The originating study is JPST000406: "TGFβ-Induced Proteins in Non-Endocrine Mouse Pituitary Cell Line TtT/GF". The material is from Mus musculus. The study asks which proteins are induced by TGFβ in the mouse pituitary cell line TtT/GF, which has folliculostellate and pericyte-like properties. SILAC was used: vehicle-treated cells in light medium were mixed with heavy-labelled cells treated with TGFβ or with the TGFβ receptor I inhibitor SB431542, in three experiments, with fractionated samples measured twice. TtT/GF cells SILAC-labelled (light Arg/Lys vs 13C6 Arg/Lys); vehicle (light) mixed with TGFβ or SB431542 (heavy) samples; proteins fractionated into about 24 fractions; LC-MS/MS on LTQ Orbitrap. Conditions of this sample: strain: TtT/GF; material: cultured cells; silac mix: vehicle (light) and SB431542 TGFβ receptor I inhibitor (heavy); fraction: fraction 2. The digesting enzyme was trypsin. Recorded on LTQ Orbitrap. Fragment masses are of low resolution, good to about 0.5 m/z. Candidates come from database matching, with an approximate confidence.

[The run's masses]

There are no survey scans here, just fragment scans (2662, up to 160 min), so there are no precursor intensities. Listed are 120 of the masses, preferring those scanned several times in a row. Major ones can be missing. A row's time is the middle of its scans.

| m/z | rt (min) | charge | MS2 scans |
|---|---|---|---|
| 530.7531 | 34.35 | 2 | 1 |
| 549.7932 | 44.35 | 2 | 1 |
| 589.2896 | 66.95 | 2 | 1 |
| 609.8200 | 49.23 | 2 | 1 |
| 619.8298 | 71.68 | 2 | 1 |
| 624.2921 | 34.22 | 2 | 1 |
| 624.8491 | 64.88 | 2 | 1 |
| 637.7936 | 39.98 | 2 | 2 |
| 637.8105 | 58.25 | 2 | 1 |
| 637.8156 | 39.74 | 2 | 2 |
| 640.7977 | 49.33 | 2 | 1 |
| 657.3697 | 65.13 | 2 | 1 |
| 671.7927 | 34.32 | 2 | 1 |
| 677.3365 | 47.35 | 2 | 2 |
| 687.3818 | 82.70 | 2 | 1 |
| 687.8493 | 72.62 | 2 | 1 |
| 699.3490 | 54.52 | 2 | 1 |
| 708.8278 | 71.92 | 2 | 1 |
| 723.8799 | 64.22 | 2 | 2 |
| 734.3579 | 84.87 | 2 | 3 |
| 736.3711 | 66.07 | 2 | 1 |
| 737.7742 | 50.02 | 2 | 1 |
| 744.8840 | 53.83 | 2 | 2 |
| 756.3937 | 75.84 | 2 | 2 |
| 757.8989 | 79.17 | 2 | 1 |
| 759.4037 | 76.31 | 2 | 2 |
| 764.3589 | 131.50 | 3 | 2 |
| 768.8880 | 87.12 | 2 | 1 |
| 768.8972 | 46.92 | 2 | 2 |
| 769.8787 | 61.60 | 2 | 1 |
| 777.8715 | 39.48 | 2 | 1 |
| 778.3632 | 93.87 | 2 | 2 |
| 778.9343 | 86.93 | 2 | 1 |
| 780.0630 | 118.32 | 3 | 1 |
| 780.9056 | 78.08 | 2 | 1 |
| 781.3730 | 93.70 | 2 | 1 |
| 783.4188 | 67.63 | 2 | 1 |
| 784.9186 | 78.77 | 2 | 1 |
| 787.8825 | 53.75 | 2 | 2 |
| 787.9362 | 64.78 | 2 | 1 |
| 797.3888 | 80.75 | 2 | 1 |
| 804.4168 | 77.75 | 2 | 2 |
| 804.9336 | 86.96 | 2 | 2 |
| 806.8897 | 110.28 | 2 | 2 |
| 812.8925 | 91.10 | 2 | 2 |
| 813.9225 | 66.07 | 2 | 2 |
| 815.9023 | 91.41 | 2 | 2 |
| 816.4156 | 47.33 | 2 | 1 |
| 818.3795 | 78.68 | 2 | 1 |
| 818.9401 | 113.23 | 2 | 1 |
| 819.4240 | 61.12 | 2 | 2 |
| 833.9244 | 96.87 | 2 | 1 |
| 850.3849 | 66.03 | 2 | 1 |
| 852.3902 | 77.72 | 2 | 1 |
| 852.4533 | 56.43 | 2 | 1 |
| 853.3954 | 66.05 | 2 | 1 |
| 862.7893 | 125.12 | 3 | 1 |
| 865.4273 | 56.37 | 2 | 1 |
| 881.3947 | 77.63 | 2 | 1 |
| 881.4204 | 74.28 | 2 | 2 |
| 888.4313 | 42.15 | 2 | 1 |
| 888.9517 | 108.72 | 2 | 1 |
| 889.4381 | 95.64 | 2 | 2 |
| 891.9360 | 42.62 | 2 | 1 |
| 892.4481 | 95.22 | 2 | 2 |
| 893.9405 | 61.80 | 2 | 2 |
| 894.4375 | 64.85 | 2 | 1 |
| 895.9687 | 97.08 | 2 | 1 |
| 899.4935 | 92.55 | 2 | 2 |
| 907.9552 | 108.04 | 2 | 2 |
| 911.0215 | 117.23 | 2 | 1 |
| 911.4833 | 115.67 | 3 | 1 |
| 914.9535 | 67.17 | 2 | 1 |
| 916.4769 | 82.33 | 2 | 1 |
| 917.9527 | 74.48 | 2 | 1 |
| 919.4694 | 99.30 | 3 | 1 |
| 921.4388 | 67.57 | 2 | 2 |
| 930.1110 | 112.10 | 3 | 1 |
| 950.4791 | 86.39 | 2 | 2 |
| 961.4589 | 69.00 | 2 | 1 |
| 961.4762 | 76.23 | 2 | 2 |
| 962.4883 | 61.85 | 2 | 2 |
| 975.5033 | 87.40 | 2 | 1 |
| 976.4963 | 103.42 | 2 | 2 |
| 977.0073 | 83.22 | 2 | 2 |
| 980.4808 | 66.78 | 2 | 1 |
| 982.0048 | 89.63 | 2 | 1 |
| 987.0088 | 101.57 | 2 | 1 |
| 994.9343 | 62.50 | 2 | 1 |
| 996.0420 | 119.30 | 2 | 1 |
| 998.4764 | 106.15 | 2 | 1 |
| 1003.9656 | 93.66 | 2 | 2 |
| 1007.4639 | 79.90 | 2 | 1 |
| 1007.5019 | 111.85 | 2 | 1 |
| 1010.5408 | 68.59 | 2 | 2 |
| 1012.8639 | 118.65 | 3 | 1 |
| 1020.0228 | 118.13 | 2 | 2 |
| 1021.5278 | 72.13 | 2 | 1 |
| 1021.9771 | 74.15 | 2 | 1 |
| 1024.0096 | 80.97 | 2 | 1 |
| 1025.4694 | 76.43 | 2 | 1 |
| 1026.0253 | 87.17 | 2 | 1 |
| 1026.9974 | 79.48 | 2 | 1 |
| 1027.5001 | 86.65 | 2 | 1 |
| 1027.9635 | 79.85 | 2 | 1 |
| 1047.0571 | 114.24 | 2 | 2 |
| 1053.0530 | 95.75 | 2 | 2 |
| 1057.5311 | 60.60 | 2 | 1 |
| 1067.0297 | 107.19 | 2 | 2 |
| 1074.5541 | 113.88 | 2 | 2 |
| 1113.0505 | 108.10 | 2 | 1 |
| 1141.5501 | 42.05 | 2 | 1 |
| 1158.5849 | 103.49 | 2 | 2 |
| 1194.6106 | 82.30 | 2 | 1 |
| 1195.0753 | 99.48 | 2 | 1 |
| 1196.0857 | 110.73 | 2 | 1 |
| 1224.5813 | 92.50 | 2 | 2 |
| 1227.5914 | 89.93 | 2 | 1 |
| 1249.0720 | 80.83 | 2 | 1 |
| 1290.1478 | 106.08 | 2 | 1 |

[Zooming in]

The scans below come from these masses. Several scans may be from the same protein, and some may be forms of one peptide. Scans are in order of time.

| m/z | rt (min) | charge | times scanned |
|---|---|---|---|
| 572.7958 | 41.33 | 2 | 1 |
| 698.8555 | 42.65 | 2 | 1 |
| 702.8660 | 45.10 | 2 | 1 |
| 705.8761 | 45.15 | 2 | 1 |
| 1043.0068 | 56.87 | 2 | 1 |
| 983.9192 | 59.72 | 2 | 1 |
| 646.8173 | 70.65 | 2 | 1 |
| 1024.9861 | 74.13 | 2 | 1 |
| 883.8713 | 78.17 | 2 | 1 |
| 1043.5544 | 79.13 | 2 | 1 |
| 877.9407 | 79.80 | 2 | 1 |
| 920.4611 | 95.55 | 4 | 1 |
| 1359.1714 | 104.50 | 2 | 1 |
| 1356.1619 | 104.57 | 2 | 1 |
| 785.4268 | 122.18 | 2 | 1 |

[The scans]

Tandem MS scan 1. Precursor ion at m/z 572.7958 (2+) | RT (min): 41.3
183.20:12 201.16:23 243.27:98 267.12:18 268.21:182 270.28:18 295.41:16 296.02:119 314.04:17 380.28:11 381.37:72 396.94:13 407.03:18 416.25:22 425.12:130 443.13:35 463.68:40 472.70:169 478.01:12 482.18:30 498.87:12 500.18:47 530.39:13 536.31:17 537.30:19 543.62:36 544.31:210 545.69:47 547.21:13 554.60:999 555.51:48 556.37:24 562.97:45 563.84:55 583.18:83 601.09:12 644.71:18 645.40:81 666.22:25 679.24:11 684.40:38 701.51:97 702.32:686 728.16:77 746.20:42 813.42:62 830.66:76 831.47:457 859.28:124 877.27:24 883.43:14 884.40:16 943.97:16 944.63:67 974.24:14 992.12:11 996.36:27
Explained peaks: 268.21 y2, 381.37 y3, 544.31 y4, 645.40 y5, 702.32 y6, 831.47 y7, 416.25 y7++, 944.63 y8, 472.70 y8++, 201.16 b2, 443.13 b4, 500.18 b5, 684.40 y6-H2O, 813.42 y7-H2O, 296.02 b3-H2O, 425.12 b4-H2O, 482.18 b5-H2O, 583.18 b6-H2O, 859.28 b8-H2O, 563.84 prec-H2O++
Call: EAIEGTYIDK[Label:13C(6)] - 0.99
From: Small ribosomal subunit protein uS17 (Rps11, P62281)

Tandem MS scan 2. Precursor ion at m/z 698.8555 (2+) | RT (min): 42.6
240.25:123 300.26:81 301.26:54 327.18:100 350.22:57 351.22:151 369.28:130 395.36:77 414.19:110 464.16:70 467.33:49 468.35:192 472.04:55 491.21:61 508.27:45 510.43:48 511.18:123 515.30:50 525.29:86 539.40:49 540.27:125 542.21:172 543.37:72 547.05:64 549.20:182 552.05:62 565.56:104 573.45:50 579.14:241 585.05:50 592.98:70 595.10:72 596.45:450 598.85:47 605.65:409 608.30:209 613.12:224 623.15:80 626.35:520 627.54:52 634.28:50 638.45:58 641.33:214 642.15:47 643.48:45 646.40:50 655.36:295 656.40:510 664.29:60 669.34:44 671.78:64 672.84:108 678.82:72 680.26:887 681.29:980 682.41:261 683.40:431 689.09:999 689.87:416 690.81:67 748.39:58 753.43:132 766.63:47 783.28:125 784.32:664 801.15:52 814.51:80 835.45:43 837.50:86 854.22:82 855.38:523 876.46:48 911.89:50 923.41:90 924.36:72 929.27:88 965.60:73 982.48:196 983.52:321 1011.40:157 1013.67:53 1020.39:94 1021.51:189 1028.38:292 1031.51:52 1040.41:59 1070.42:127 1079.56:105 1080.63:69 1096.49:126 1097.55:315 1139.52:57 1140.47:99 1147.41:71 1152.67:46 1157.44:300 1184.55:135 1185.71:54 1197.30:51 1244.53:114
Explained peaks: 240.25 y2, 369.28 y3, 468.35 y4, 596.45 y5, 683.40 y6, 784.32 y7, 855.38 y8, 983.52 y9, 1097.55 y10, 549.20 y10++, 605.65 y11++, 641.33 y12++, 300.26 b3, 414.19 b4, 542.21 b5, 613.12 b6, 929.27 b9, 1028.38 b10, 1157.44 b11, 1244.53 b12, 351.22 y3-H2O, 837.50 y8-H2O, 965.60 y9-H2O, 1079.56 y10-H2O, 525.29 b5-NH3, 595.10 b6-H2O, 783.28 b8-H2O, 1011.40 b10-NH3, 1139.52 b11-H2O, 1140.47 b11-NH3, 543.37 b5 isotope
Call: DALNQATSQVESK[Label:13C(6)] - 0.99
From: Ribosome-binding protein 1 (Rrbp1, Q99PL5)

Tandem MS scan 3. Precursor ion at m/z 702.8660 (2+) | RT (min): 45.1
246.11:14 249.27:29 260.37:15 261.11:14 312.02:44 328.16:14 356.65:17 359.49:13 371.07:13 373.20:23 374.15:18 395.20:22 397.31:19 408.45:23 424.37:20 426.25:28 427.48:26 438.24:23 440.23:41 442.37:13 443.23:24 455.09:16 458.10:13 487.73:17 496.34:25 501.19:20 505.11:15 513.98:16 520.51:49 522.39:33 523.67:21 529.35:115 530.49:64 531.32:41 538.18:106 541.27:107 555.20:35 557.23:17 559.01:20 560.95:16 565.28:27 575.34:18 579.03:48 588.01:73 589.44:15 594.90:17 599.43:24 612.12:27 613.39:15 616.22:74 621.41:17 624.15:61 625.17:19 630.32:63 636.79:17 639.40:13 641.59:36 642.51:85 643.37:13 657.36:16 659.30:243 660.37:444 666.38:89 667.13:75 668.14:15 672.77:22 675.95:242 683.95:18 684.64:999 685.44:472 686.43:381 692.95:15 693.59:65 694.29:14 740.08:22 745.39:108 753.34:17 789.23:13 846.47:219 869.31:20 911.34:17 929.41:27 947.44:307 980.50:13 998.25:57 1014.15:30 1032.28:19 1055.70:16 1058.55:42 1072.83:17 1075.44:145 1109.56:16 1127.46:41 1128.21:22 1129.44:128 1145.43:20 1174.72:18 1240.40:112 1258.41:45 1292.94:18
Explained peaks: 373.20 y3, 616.22 y5, 745.39 y6, 846.47 y7, 947.44 y8, 1075.44 y9, 538.18 y9++, 588.01 y10++, 660.37 b6, 1145.43 b10, 599.43 y5-NH3, 929.41 y8-H2O, 1058.55 y9-NH3, 529.35 y9-H2O++, 312.02 b3-H2O, 440.23 b4-H2O, 541.27 b5-H2O, 1127.46 b10-H2O, 1240.40 b11-H2O
Call: ETVQTTEDQILK - 0.99
From: Vinculin (Vcl, Q64727)

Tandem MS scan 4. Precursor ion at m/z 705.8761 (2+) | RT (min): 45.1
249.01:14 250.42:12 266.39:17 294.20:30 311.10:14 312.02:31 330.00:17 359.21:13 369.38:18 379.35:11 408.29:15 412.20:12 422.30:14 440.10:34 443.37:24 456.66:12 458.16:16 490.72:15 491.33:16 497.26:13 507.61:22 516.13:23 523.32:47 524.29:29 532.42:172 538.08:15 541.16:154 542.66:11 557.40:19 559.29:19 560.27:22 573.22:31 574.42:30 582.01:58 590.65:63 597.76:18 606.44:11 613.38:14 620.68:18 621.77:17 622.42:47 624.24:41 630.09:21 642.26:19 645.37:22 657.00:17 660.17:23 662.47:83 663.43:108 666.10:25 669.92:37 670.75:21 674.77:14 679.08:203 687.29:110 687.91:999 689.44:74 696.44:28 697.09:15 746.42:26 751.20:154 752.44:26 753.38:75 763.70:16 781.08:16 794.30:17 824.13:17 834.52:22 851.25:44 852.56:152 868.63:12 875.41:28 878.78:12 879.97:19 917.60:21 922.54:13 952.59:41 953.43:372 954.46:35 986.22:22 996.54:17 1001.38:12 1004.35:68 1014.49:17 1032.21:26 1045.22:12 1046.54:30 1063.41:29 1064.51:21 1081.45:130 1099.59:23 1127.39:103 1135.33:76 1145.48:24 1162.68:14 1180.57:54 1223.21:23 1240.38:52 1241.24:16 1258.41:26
Against scan 3, the neutral mass is about 6.02 Da heavier. Shared peaks include scan 3's b6 and b10. Moved by the same mass: scan 3's y5 to 622.42, y6 to 751.20, y7 to 852.56, y8 to 953.43, y9 to 1081.45.
Explained peaks: 622.42 y5, 751.20 y6, 852.56 y7, 953.43 y8, 1081.45 y9, 1180.57 y10, 660.17 b6, 1145.48 b10, 1258.41 b11, 834.52 y7-H2O, 1063.41 y9-H2O, 532.42 y9-H2O++, 312.02 b3-H2O, 440.10 b4-H2O, 541.16 b5-H2O, 1127.39 b10-H2O, 1004.35 a9, 954.46 y8 isotope
Call: ETVQTTEDQILK[Label:13C(6)] - 0.99
From: Vinculin (Vcl, Q64727)

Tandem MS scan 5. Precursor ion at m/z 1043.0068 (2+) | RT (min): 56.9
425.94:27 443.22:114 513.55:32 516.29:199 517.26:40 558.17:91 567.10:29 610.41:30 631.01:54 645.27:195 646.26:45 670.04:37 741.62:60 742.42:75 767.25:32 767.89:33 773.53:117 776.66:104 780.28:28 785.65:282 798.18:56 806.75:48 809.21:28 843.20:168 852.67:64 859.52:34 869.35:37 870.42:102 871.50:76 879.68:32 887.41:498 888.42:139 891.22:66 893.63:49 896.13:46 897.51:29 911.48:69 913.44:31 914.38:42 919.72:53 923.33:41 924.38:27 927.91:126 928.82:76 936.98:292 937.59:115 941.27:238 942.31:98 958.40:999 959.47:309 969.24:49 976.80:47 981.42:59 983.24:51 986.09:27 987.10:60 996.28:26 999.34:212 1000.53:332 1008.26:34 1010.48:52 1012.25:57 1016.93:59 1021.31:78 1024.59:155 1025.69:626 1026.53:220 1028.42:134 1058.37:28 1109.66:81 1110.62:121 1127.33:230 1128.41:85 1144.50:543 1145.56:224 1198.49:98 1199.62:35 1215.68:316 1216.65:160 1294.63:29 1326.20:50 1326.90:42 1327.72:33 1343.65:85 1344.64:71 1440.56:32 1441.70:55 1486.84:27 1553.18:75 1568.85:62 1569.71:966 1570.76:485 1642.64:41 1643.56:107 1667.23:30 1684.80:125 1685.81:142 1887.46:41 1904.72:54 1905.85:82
Explained peaks: 443.22 y3, 558.17 y4, 645.27 y5, 773.53 y6, 887.41 y7, 958.40 y8, 1144.50 y10, 1215.68 y11, 1343.65 y12, 1569.71 y14, 785.65 y14++, 1684.80 y15, 936.98 y17++, 516.29 b5, 742.42 b7, 870.42 b8, 1028.42 b10, 1198.49 b12, 1440.56 b14, 1642.64 b16, 1904.72 b18, 869.35 y7-H2O, 927.91 y17-H2O++, 923.33 b9-H2O, 1010.48 b10-H2O, 1294.63 b13-H2O, 913.44 a9, 517.26 b5 isotope, 646.26 y5 isotope, 888.42 y7 isotope, 959.47 y8 isotope, 1145.56 y10 isotope, 1199.62 b12 isotope, 1216.65 y11 isotope, 1344.64 y12 isotope, 1570.76 y14 isotope, 1685.81 y15 isotope
Call: LVGMDPEQASVANQSDYVR[Label:13C(6)] - 0.99
From: Palmitoyltransferase ZDHHC20 (Zdhhc20, Q5Y5T1)

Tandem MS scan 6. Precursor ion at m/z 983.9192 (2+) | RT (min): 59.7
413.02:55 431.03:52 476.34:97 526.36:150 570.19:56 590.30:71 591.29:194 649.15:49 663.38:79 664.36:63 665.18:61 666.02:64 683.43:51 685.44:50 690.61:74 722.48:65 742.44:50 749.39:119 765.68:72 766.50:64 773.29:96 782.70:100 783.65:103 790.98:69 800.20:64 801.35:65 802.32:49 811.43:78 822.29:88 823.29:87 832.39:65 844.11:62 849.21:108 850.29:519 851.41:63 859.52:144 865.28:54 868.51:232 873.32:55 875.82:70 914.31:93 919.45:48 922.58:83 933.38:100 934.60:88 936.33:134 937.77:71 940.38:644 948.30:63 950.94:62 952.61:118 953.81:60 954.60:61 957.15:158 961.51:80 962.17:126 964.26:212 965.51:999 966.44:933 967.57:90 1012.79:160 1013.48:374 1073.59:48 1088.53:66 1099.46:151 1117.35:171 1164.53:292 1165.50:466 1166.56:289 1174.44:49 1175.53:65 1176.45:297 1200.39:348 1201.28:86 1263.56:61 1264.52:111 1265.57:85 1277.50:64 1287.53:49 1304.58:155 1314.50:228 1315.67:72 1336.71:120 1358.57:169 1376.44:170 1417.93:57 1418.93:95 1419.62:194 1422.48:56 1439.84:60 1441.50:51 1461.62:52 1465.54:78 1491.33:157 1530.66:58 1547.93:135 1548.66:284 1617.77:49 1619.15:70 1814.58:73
Explained peaks: 476.34 y3, 591.29 y4, 850.29 y6, 1013.48 y7, 1176.45 y8, 1304.58 y9, 1419.62 y10, 1548.66 y11, 663.38 b6, 954.60 b8, 1117.35 b9, 1277.50 b10, 1376.44 b11, 1814.58 b14, 832.39 y6-H2O, 1287.53 y9-NH3, 1530.66 y11-H2O, 773.29 b7-H2O, 936.33 b8-H2O, 1099.46 b9-H2O, 1358.57 b11-H2O, 851.41 y6 isotope
Call: FTAVEDQYYC[Carbamidomethyl]VDC[Carbamidomethyl]YK[Label:13C(6)] - 0.99
From: Four and a half LIM domains protein 1 (Fhl1, P97447)

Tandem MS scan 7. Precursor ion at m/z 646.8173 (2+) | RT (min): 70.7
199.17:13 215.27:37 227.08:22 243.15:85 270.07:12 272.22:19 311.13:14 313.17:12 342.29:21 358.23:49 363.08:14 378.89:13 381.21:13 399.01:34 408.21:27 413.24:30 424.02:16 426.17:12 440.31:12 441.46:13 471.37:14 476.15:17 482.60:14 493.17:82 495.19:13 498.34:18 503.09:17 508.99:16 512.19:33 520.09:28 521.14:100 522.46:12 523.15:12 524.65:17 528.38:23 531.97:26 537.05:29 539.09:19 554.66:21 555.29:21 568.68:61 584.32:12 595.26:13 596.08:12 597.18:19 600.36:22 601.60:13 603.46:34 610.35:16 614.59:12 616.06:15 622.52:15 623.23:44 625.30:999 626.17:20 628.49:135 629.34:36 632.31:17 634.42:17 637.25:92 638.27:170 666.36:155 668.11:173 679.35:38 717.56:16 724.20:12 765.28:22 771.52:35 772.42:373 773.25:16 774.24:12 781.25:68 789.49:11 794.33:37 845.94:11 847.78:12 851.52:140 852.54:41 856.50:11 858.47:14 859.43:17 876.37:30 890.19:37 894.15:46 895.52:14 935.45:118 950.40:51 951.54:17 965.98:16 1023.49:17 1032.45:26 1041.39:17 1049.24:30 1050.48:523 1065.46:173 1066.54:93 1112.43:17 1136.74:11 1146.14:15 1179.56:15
Explained peaks: 528.38 y4, 625.30 y5, 772.42 y6, 935.45 y7, 1050.48 y8, 243.15 b2, 358.23 b3, 521.14 b4, 668.11 b5, 765.28 b6, 1032.45 y8-H2O, 876.37 b7-H2O, 493.17 a4, 626.17 y5 isotope, 773.25 y6 isotope
Call: IEDYFPEFAR[Label:13C(6)] - 0.99
From: Guanine nucleotide-binding protein G(s) subunit alpha isoforms XLas (Gnas, Q6R0H7)

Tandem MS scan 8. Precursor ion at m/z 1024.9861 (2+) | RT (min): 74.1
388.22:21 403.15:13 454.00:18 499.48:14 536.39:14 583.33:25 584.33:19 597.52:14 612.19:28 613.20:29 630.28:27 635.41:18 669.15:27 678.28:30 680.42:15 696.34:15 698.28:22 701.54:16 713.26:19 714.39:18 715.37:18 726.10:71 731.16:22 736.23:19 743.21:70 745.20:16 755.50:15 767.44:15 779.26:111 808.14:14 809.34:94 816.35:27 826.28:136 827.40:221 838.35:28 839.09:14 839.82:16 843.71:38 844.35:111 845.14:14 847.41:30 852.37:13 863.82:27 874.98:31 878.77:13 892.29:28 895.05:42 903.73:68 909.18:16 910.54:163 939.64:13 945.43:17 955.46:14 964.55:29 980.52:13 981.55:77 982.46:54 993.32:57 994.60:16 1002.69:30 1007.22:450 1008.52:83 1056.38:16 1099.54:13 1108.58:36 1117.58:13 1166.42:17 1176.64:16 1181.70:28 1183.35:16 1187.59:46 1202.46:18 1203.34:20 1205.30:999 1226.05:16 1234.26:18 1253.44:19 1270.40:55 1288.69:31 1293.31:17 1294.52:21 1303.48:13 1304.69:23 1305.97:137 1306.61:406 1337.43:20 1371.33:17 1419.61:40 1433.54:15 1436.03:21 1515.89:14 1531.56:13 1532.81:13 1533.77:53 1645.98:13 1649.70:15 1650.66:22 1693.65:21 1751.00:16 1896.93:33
Explained peaks: 678.28 y5, 779.26 y6, 892.29 y7, 993.32 y8, 1108.58 y9, 1205.30 y10, 1306.61 y11, 1419.61 y12, 1533.77 y13, 1693.65 y14, 847.41 y14++, 630.28 b5, 743.21 b6, 844.35 b7, 1270.40 b11, 1896.93 b16, 1187.59 y10-H2O, 1288.69 y11-H2O, 612.19 b5-H2O, 613.20 b5-NH3, 726.10 b6-NH3, 826.28 b7-H2O, 827.40 b7-NH3, 816.35 a7
Call: LEIC[Carbamidomethyl]NLTPDTLTC[Carbamidomethyl]DSYK[Label:13C(6)] - 0.99
From: Calpain-2 catalytic subunit (Capn2, O08529)

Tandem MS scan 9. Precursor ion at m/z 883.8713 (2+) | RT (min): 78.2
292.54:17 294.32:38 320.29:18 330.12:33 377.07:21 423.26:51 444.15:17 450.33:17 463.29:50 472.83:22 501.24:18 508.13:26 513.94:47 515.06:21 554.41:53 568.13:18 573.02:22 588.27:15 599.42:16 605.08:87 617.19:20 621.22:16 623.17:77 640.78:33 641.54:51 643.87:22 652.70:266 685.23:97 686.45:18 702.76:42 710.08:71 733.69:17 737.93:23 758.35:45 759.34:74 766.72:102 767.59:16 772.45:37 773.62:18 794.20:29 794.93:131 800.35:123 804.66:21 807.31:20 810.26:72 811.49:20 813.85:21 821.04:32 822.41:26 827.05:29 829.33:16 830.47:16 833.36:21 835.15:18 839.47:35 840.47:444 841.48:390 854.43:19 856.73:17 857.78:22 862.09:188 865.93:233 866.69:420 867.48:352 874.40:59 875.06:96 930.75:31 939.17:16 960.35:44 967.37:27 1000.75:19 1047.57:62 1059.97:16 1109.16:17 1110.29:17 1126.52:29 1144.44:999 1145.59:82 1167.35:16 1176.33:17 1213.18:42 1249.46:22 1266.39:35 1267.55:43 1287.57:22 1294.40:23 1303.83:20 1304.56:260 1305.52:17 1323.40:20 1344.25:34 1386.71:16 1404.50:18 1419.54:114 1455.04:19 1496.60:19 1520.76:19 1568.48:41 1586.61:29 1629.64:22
Explained peaks: 294.32 y2, 423.26 y3, 554.41 y4, 685.23 y5, 800.35 y6, 960.35 y7, 1047.57 y8, 1144.44 y9, 1304.56 y10, 652.70 y10++, 1419.54 y11, 766.72 y12++, 463.29 b4, 623.17 b5, 967.37 b8, 1586.61 b13, 1126.52 y9-H2O, 1287.57 y10-NH3, 330.12 b3-H2O, 605.08 b5-H2O, 1568.48 b13-H2O, 875.06 prec-H2O++, 1145.59 y9 isotope, 1305.52 y10 isotope
Call: FSLDC[Carbamidomethyl]PSC[Carbamidomethyl]DMMELR[Label:13C(6)] - 0.99
From: Cell division cycle and apoptosis regulator protein 1 (Ccar1, Q8CH18)

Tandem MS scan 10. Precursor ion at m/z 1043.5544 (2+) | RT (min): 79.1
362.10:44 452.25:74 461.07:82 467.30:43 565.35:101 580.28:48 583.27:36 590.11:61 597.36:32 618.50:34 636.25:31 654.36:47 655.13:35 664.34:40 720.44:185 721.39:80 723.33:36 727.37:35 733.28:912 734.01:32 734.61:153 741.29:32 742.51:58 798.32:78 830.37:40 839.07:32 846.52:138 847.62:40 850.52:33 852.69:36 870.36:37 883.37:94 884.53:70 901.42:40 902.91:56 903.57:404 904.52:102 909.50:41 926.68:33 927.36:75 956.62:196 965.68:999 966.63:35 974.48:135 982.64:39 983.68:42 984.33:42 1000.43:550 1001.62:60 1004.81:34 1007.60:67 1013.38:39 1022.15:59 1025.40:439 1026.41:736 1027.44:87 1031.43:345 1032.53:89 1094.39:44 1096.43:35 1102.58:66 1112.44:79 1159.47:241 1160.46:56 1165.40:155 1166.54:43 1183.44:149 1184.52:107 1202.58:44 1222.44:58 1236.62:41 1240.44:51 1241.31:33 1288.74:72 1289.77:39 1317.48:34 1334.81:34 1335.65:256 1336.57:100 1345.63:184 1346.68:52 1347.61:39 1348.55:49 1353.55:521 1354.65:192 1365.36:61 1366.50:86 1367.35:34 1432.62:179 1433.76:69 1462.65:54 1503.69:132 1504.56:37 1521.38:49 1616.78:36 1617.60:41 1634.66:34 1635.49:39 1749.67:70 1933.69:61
Explained peaks: 565.35 y5, 733.28 y7, 846.52 y8, 903.57 y9, 974.48 y10, 1031.43 y11, 1102.58 y12, 1159.47 y13, 580.28 y13++, 1288.74 y14, 1345.63 y15, 1503.69 y17, 965.68 y21++, 583.27 b6, 654.36 b7, 741.29 b8, 798.32 b9, 927.36 b10, 984.33 b11, 1112.44 b13, 1183.44 b14, 1240.44 b15, 1353.55 b16, 1634.66 b19, 1749.67 b20, 723.33 b8-H2O, 909.50 b10-H2O, 1094.39 b13-H2O, 1165.40 b14-H2O, 1222.44 b15-H2O, 1335.65 b16-H2O, 956.62 y21-H2O++ or y10-H2O, 1432.62 y16 or b17-H2O, 847.62 y8 isotope, 904.52 y9 isotope, 1032.53 y11 isotope, 1160.46 y13 isotope, 1166.54 b14-H2O isotope, 1184.52 b14 isotope, 1241.31 b15 isotope, 1289.77 y14 isotope, 1336.57 b16-H2O isotope, 1346.68 y15 isotope, 1354.65 b16 isotope, 1504.56 y17 isotope, 1635.49 b19 isotope
Call: GVPESLASGEGAGAGLPALDLAK[Label:13C(6)] - 0.90
From: Putative hydrolase DDAH2 (Ddah2, Q99LD8)

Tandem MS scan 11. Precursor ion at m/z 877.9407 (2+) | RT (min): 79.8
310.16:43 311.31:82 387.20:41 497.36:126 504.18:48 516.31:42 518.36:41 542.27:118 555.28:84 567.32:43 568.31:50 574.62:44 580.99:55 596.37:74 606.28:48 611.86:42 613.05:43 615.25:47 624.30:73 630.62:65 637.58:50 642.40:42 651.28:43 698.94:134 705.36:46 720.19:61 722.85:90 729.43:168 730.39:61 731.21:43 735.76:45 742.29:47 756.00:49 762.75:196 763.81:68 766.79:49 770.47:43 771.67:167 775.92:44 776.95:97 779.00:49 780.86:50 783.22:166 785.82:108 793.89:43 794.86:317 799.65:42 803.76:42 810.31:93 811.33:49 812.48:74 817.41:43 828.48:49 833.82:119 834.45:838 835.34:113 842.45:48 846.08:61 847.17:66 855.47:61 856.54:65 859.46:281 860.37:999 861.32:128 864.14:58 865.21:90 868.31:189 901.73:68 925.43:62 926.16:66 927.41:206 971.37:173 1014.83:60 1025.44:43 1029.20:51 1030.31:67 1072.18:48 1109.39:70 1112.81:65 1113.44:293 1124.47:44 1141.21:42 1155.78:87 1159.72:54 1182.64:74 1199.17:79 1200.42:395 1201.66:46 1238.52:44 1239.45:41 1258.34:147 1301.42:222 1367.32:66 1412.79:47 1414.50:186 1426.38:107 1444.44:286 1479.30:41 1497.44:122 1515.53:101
Explained peaks: 311.31 y3, 497.36 y4, 568.31 y5, 927.41 y8, 1113.44 y9, 1200.42 y10, 1301.42 y11, 1414.50 y12, 771.67 y13++, 555.28 b5, 1258.34 b11, 1444.44 b12, 1515.53 b13, 698.94 y12-H2O++, 762.75 y13-H2O++, 624.30 b6-H2O, 810.31 b7-H2O, 925.43 b8-H2O, 1497.44 b13-H2O
Call: VLQLTSWDEDAWASK[Label:13C(6)] - 0.99
From: Vinculin (Vcl, Q64727)

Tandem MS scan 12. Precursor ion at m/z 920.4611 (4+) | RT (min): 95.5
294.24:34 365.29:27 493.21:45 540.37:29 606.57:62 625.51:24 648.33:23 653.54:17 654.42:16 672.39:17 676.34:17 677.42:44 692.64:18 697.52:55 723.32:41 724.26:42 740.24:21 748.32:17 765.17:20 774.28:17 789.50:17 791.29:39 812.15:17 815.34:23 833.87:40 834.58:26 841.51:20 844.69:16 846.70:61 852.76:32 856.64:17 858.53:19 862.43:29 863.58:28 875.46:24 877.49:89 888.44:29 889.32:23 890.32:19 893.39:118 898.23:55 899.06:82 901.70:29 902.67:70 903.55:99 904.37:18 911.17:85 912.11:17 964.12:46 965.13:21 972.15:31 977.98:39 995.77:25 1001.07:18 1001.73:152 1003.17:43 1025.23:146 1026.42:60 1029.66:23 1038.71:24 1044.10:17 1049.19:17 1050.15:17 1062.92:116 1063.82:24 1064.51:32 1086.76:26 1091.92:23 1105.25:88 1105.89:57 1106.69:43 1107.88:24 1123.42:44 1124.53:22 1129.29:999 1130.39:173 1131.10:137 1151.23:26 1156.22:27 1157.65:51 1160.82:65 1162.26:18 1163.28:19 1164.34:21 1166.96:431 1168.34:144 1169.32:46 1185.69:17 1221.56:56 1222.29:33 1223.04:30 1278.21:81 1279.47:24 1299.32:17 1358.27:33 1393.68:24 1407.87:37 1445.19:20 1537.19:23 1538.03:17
Explained peaks: 294.24 y2, 365.29 y3, 493.21 y4, 606.57 y5, 677.42 y6, 877.49 y8, 1221.56 b24++, 1278.21 b25++, 1358.27 b26++, 1537.19 b30++, 1025.23 b30+++, 1062.92 b31+++, 1129.29 b33+++, 1166.96 b34+++
Call: LADDVDLEQVANETHGHVGADLAALC[Carbamidomethyl]SEAALQAIR[Label:13C(6)] - 0.90
From: Transitional endoplasmic reticulum ATPase (Vcp, Q01853)

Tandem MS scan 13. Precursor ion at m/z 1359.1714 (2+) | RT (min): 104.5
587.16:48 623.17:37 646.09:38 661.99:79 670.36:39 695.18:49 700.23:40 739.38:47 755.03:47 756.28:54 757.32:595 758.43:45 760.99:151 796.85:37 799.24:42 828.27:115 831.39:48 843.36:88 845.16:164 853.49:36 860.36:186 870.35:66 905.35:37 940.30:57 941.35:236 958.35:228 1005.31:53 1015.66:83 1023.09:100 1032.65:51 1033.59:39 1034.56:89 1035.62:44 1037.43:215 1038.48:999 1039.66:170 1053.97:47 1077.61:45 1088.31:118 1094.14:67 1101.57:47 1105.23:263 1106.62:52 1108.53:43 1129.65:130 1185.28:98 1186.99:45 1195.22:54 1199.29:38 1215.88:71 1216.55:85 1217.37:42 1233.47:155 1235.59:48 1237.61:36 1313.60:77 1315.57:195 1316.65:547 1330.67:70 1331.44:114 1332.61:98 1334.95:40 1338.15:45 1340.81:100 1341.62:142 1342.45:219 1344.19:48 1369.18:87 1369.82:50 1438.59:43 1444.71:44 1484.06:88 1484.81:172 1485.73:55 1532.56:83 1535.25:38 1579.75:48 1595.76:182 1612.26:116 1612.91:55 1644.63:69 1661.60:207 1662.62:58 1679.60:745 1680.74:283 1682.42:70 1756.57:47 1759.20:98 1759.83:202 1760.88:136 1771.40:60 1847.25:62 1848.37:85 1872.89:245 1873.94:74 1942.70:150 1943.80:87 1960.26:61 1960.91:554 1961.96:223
Explained peaks: 757.32 y7, 870.35 y8, 1038.48 y10, 1484.81 y14, 1759.83 y16, 1872.89 y17, 1237.61 y23++, 646.09 b5, 845.16 b8, 958.35 b9, 1233.47 b11, 1532.56 b14, 1679.60 b15, 1960.91 b18, 739.38 y7-H2O, 1595.76 y15-NH3, 700.23 b6-NH3, 756.28 b7-H2O, 828.27 b8-NH3, 940.30 b9-H2O, 1088.31 b10-NH3, 1216.55 b11-NH3, 1331.44 b12-NH3, 1661.60 b15-H2O, 941.35 b9-NH3 or y9, 758.43 y7 isotope, 1039.66 y10 isotope, 1217.37 b11-NH3 isotope, 1332.61 b12-NH3 isotope, 1485.73 y14 isotope, 1680.74 b15 isotope, 1760.88 y16 isotope, 1873.94 y17 isotope, 1961.96 b18 isotope
Call: NEC[Carbamidomethyl]LEAGALFQDPSFPALPSSLGYK[Label:13C(6)] - 0.99
From: Calpain-2 catalytic subunit (Capn2, O08529)

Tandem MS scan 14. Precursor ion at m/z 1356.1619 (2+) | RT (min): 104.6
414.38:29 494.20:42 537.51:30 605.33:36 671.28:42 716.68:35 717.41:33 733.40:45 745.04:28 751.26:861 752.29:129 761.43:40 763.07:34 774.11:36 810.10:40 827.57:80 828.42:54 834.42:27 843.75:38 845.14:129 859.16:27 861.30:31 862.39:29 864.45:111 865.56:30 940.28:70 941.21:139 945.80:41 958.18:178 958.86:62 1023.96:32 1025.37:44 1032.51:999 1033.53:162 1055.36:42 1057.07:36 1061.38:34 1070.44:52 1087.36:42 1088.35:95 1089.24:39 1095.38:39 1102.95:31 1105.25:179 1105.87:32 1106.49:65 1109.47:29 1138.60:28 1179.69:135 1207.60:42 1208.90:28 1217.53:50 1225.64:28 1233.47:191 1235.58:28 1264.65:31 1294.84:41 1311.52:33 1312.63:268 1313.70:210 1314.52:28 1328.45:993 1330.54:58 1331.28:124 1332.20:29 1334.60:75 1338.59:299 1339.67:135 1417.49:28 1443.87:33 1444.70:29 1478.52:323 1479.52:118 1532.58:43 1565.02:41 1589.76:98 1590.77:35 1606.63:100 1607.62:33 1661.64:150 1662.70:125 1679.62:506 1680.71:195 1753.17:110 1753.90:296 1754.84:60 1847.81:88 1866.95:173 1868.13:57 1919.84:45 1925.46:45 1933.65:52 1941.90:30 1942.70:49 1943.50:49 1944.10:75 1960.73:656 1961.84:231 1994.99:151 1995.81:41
Compared with scan 13, this peptide measures about 6.02 Da lighter. Recurring here: that scan's b8, b9, b11, b14, b15 and b18. Shifted by that mass: scan 13's y7 to 751.26, y8 to 864.45, y10 to 1032.51, y14 to 1478.52, y16 to 1753.90.
Explained peaks: 751.26 y7, 864.45 y8, 1032.51 y10, 1179.69 y11, 1478.52 y14, 1606.63 y15, 1753.90 y16, 1866.95 y17, 1994.99 y19, 774.11 b7, 845.14 b8, 958.18 b9, 1105.25 b10, 1233.47 b11, 1532.58 b14, 1679.62 b15, 1847.81 b17, 1960.73 b18, 733.40 y7-H2O, 1589.76 y15-NH3, 1919.84 y18-H2O, 940.28 b9-H2O, 941.21 b9-NH3, 1087.36 b10-H2O, 1088.35 b10-NH3, 1330.54 b12-H2O, 1331.28 b12-NH3, 1661.64 b15-H2O, 1942.70 b18-H2O, 1417.49 a13, 752.29 y7 isotope, 865.56 y8 isotope, 1033.53 y10 isotope, 1089.24 b10-NH3 isotope, 1332.20 b12-NH3 isotope, 1479.52 y14 isotope, 1590.77 y15-NH3 isotope, 1607.62 y15 isotope, 1680.71 b15 isotope, 1754.84 y16 isotope, 1868.13 y17 isotope, 1961.84 b18 isotope, 1995.81 y19 isotope
Call: NEC[Carbamidomethyl]LEAGALFQDPSFPALPSSLGYK - 0.90
From: Calpain-2 catalytic subunit (Capn2, O08529)

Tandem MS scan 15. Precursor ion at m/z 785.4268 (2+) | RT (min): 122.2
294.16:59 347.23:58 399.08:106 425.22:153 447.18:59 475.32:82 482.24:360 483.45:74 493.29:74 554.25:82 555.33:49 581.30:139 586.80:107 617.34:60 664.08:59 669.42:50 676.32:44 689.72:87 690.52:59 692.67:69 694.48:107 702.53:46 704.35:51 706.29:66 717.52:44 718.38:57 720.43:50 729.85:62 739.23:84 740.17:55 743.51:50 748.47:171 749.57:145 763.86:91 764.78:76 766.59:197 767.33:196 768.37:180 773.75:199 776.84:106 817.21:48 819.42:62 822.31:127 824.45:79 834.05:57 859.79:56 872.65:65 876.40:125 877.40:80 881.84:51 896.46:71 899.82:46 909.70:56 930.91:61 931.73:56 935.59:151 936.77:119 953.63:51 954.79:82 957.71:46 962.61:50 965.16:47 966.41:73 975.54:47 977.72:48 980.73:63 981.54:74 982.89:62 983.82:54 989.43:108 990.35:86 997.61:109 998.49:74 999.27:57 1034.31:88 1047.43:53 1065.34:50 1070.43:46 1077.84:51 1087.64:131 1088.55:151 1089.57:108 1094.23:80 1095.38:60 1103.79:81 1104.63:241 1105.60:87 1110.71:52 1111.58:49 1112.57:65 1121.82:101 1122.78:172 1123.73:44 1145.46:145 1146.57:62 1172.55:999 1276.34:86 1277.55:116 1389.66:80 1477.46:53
Explained peaks: 294.16 y2, 425.22 y3, 482.24 y4, 581.30 y5, 694.48 y6, 935.59 y8, 876.40 b8, 989.43 b9, 1088.55 b10, 1145.46 b11, 1389.66 b13, 676.32 y6-H2O, 1104.63 y10-NH3, 617.34 b6-H2O, 1070.43 b10-H2O, 877.40 b8 isotope, 990.35 b9 isotope, 1089.57 b10 isotope, 1105.60 y10-NH3 isotope, 1146.57 b11 isotope
Call: DGEFSVLQLVGMLR[Label:13C(6)] - 0.99
From: Ephrin type-A receptor 2 (Epha2, Q03145)

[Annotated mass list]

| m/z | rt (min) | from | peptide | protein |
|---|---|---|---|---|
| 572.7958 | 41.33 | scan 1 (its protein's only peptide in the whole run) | EAIEGTYIDK[Label:13C(6)] | Rps11 (rests on one peptide) |
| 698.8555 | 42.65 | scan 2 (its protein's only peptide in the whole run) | DALNQATSQVESK[Label:13C(6)] | Rrbp1 (rests on one peptide) |
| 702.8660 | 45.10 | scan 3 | ETVQTTEDQILK | Vcl |
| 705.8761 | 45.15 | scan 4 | ETVQTTEDQILK[Label:13C(6)] | Vcl |
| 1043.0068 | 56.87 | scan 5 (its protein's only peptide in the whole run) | LVGMDPEQASVANQSDYVR[Label:13C(6)] | Zdhhc20 (rests on one peptide) |
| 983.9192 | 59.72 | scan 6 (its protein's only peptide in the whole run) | FTAVEDQYYC[Carbamidomethyl]VDC[Carbamidomethyl]YK[Label:13C(6)] | Fhl1 (rests on one peptide) |
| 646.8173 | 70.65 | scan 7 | IEDYFPEFAR[Label:13C(6)] | Gnas |
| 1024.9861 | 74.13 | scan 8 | LEIC[Carbamidomethyl]NLTPDTLTC[Carbamidomethyl]DSYK[Label:13C(6)] | Capn2 |
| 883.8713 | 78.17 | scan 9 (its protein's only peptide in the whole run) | FSLDC[Carbamidomethyl]PSC[Carbamidomethyl]DMMELR[Label:13C(6)] | Ccar1 (rests on one peptide) |
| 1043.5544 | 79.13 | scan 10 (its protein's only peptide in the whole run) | GVPESLASGEGAGAGLPALDLAK[Label:13C(6)] | Ddah2 (rests on one peptide) |
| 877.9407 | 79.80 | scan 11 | VLQLTSWDEDAWASK[Label:13C(6)] | Vcl |
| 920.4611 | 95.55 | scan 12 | LADDVDLEQVANETHGHVGADLAALC[Carbamidomethyl]SEAALQAIR[Label:13C(6)] | Vcp |
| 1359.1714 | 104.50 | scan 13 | NEC[Carbamidomethyl]LEAGALFQDPSFPALPSSLGYK[Label:13C(6)] | Capn2 |
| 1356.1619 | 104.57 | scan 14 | NEC[Carbamidomethyl]LEAGALFQDPSFPALPSSLGYK | Capn2 |
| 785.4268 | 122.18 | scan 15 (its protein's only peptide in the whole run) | DGEFSVLQLVGMLR[Label:13C(6)] | Epha2 (rests on one peptide) |

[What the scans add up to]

- Scans 3, 4 and 11: 2 peptides of Vinculin (Vcl, Q64727). These scans cover residues 60-71 and 247-261 of its 1066 residues.
- Scans 8, 13 and 14: 2 peptides of Calpain-2 catalytic subunit (Capn2, O08529). These scans cover residues 37-61 and 338-354 of its 700 residues.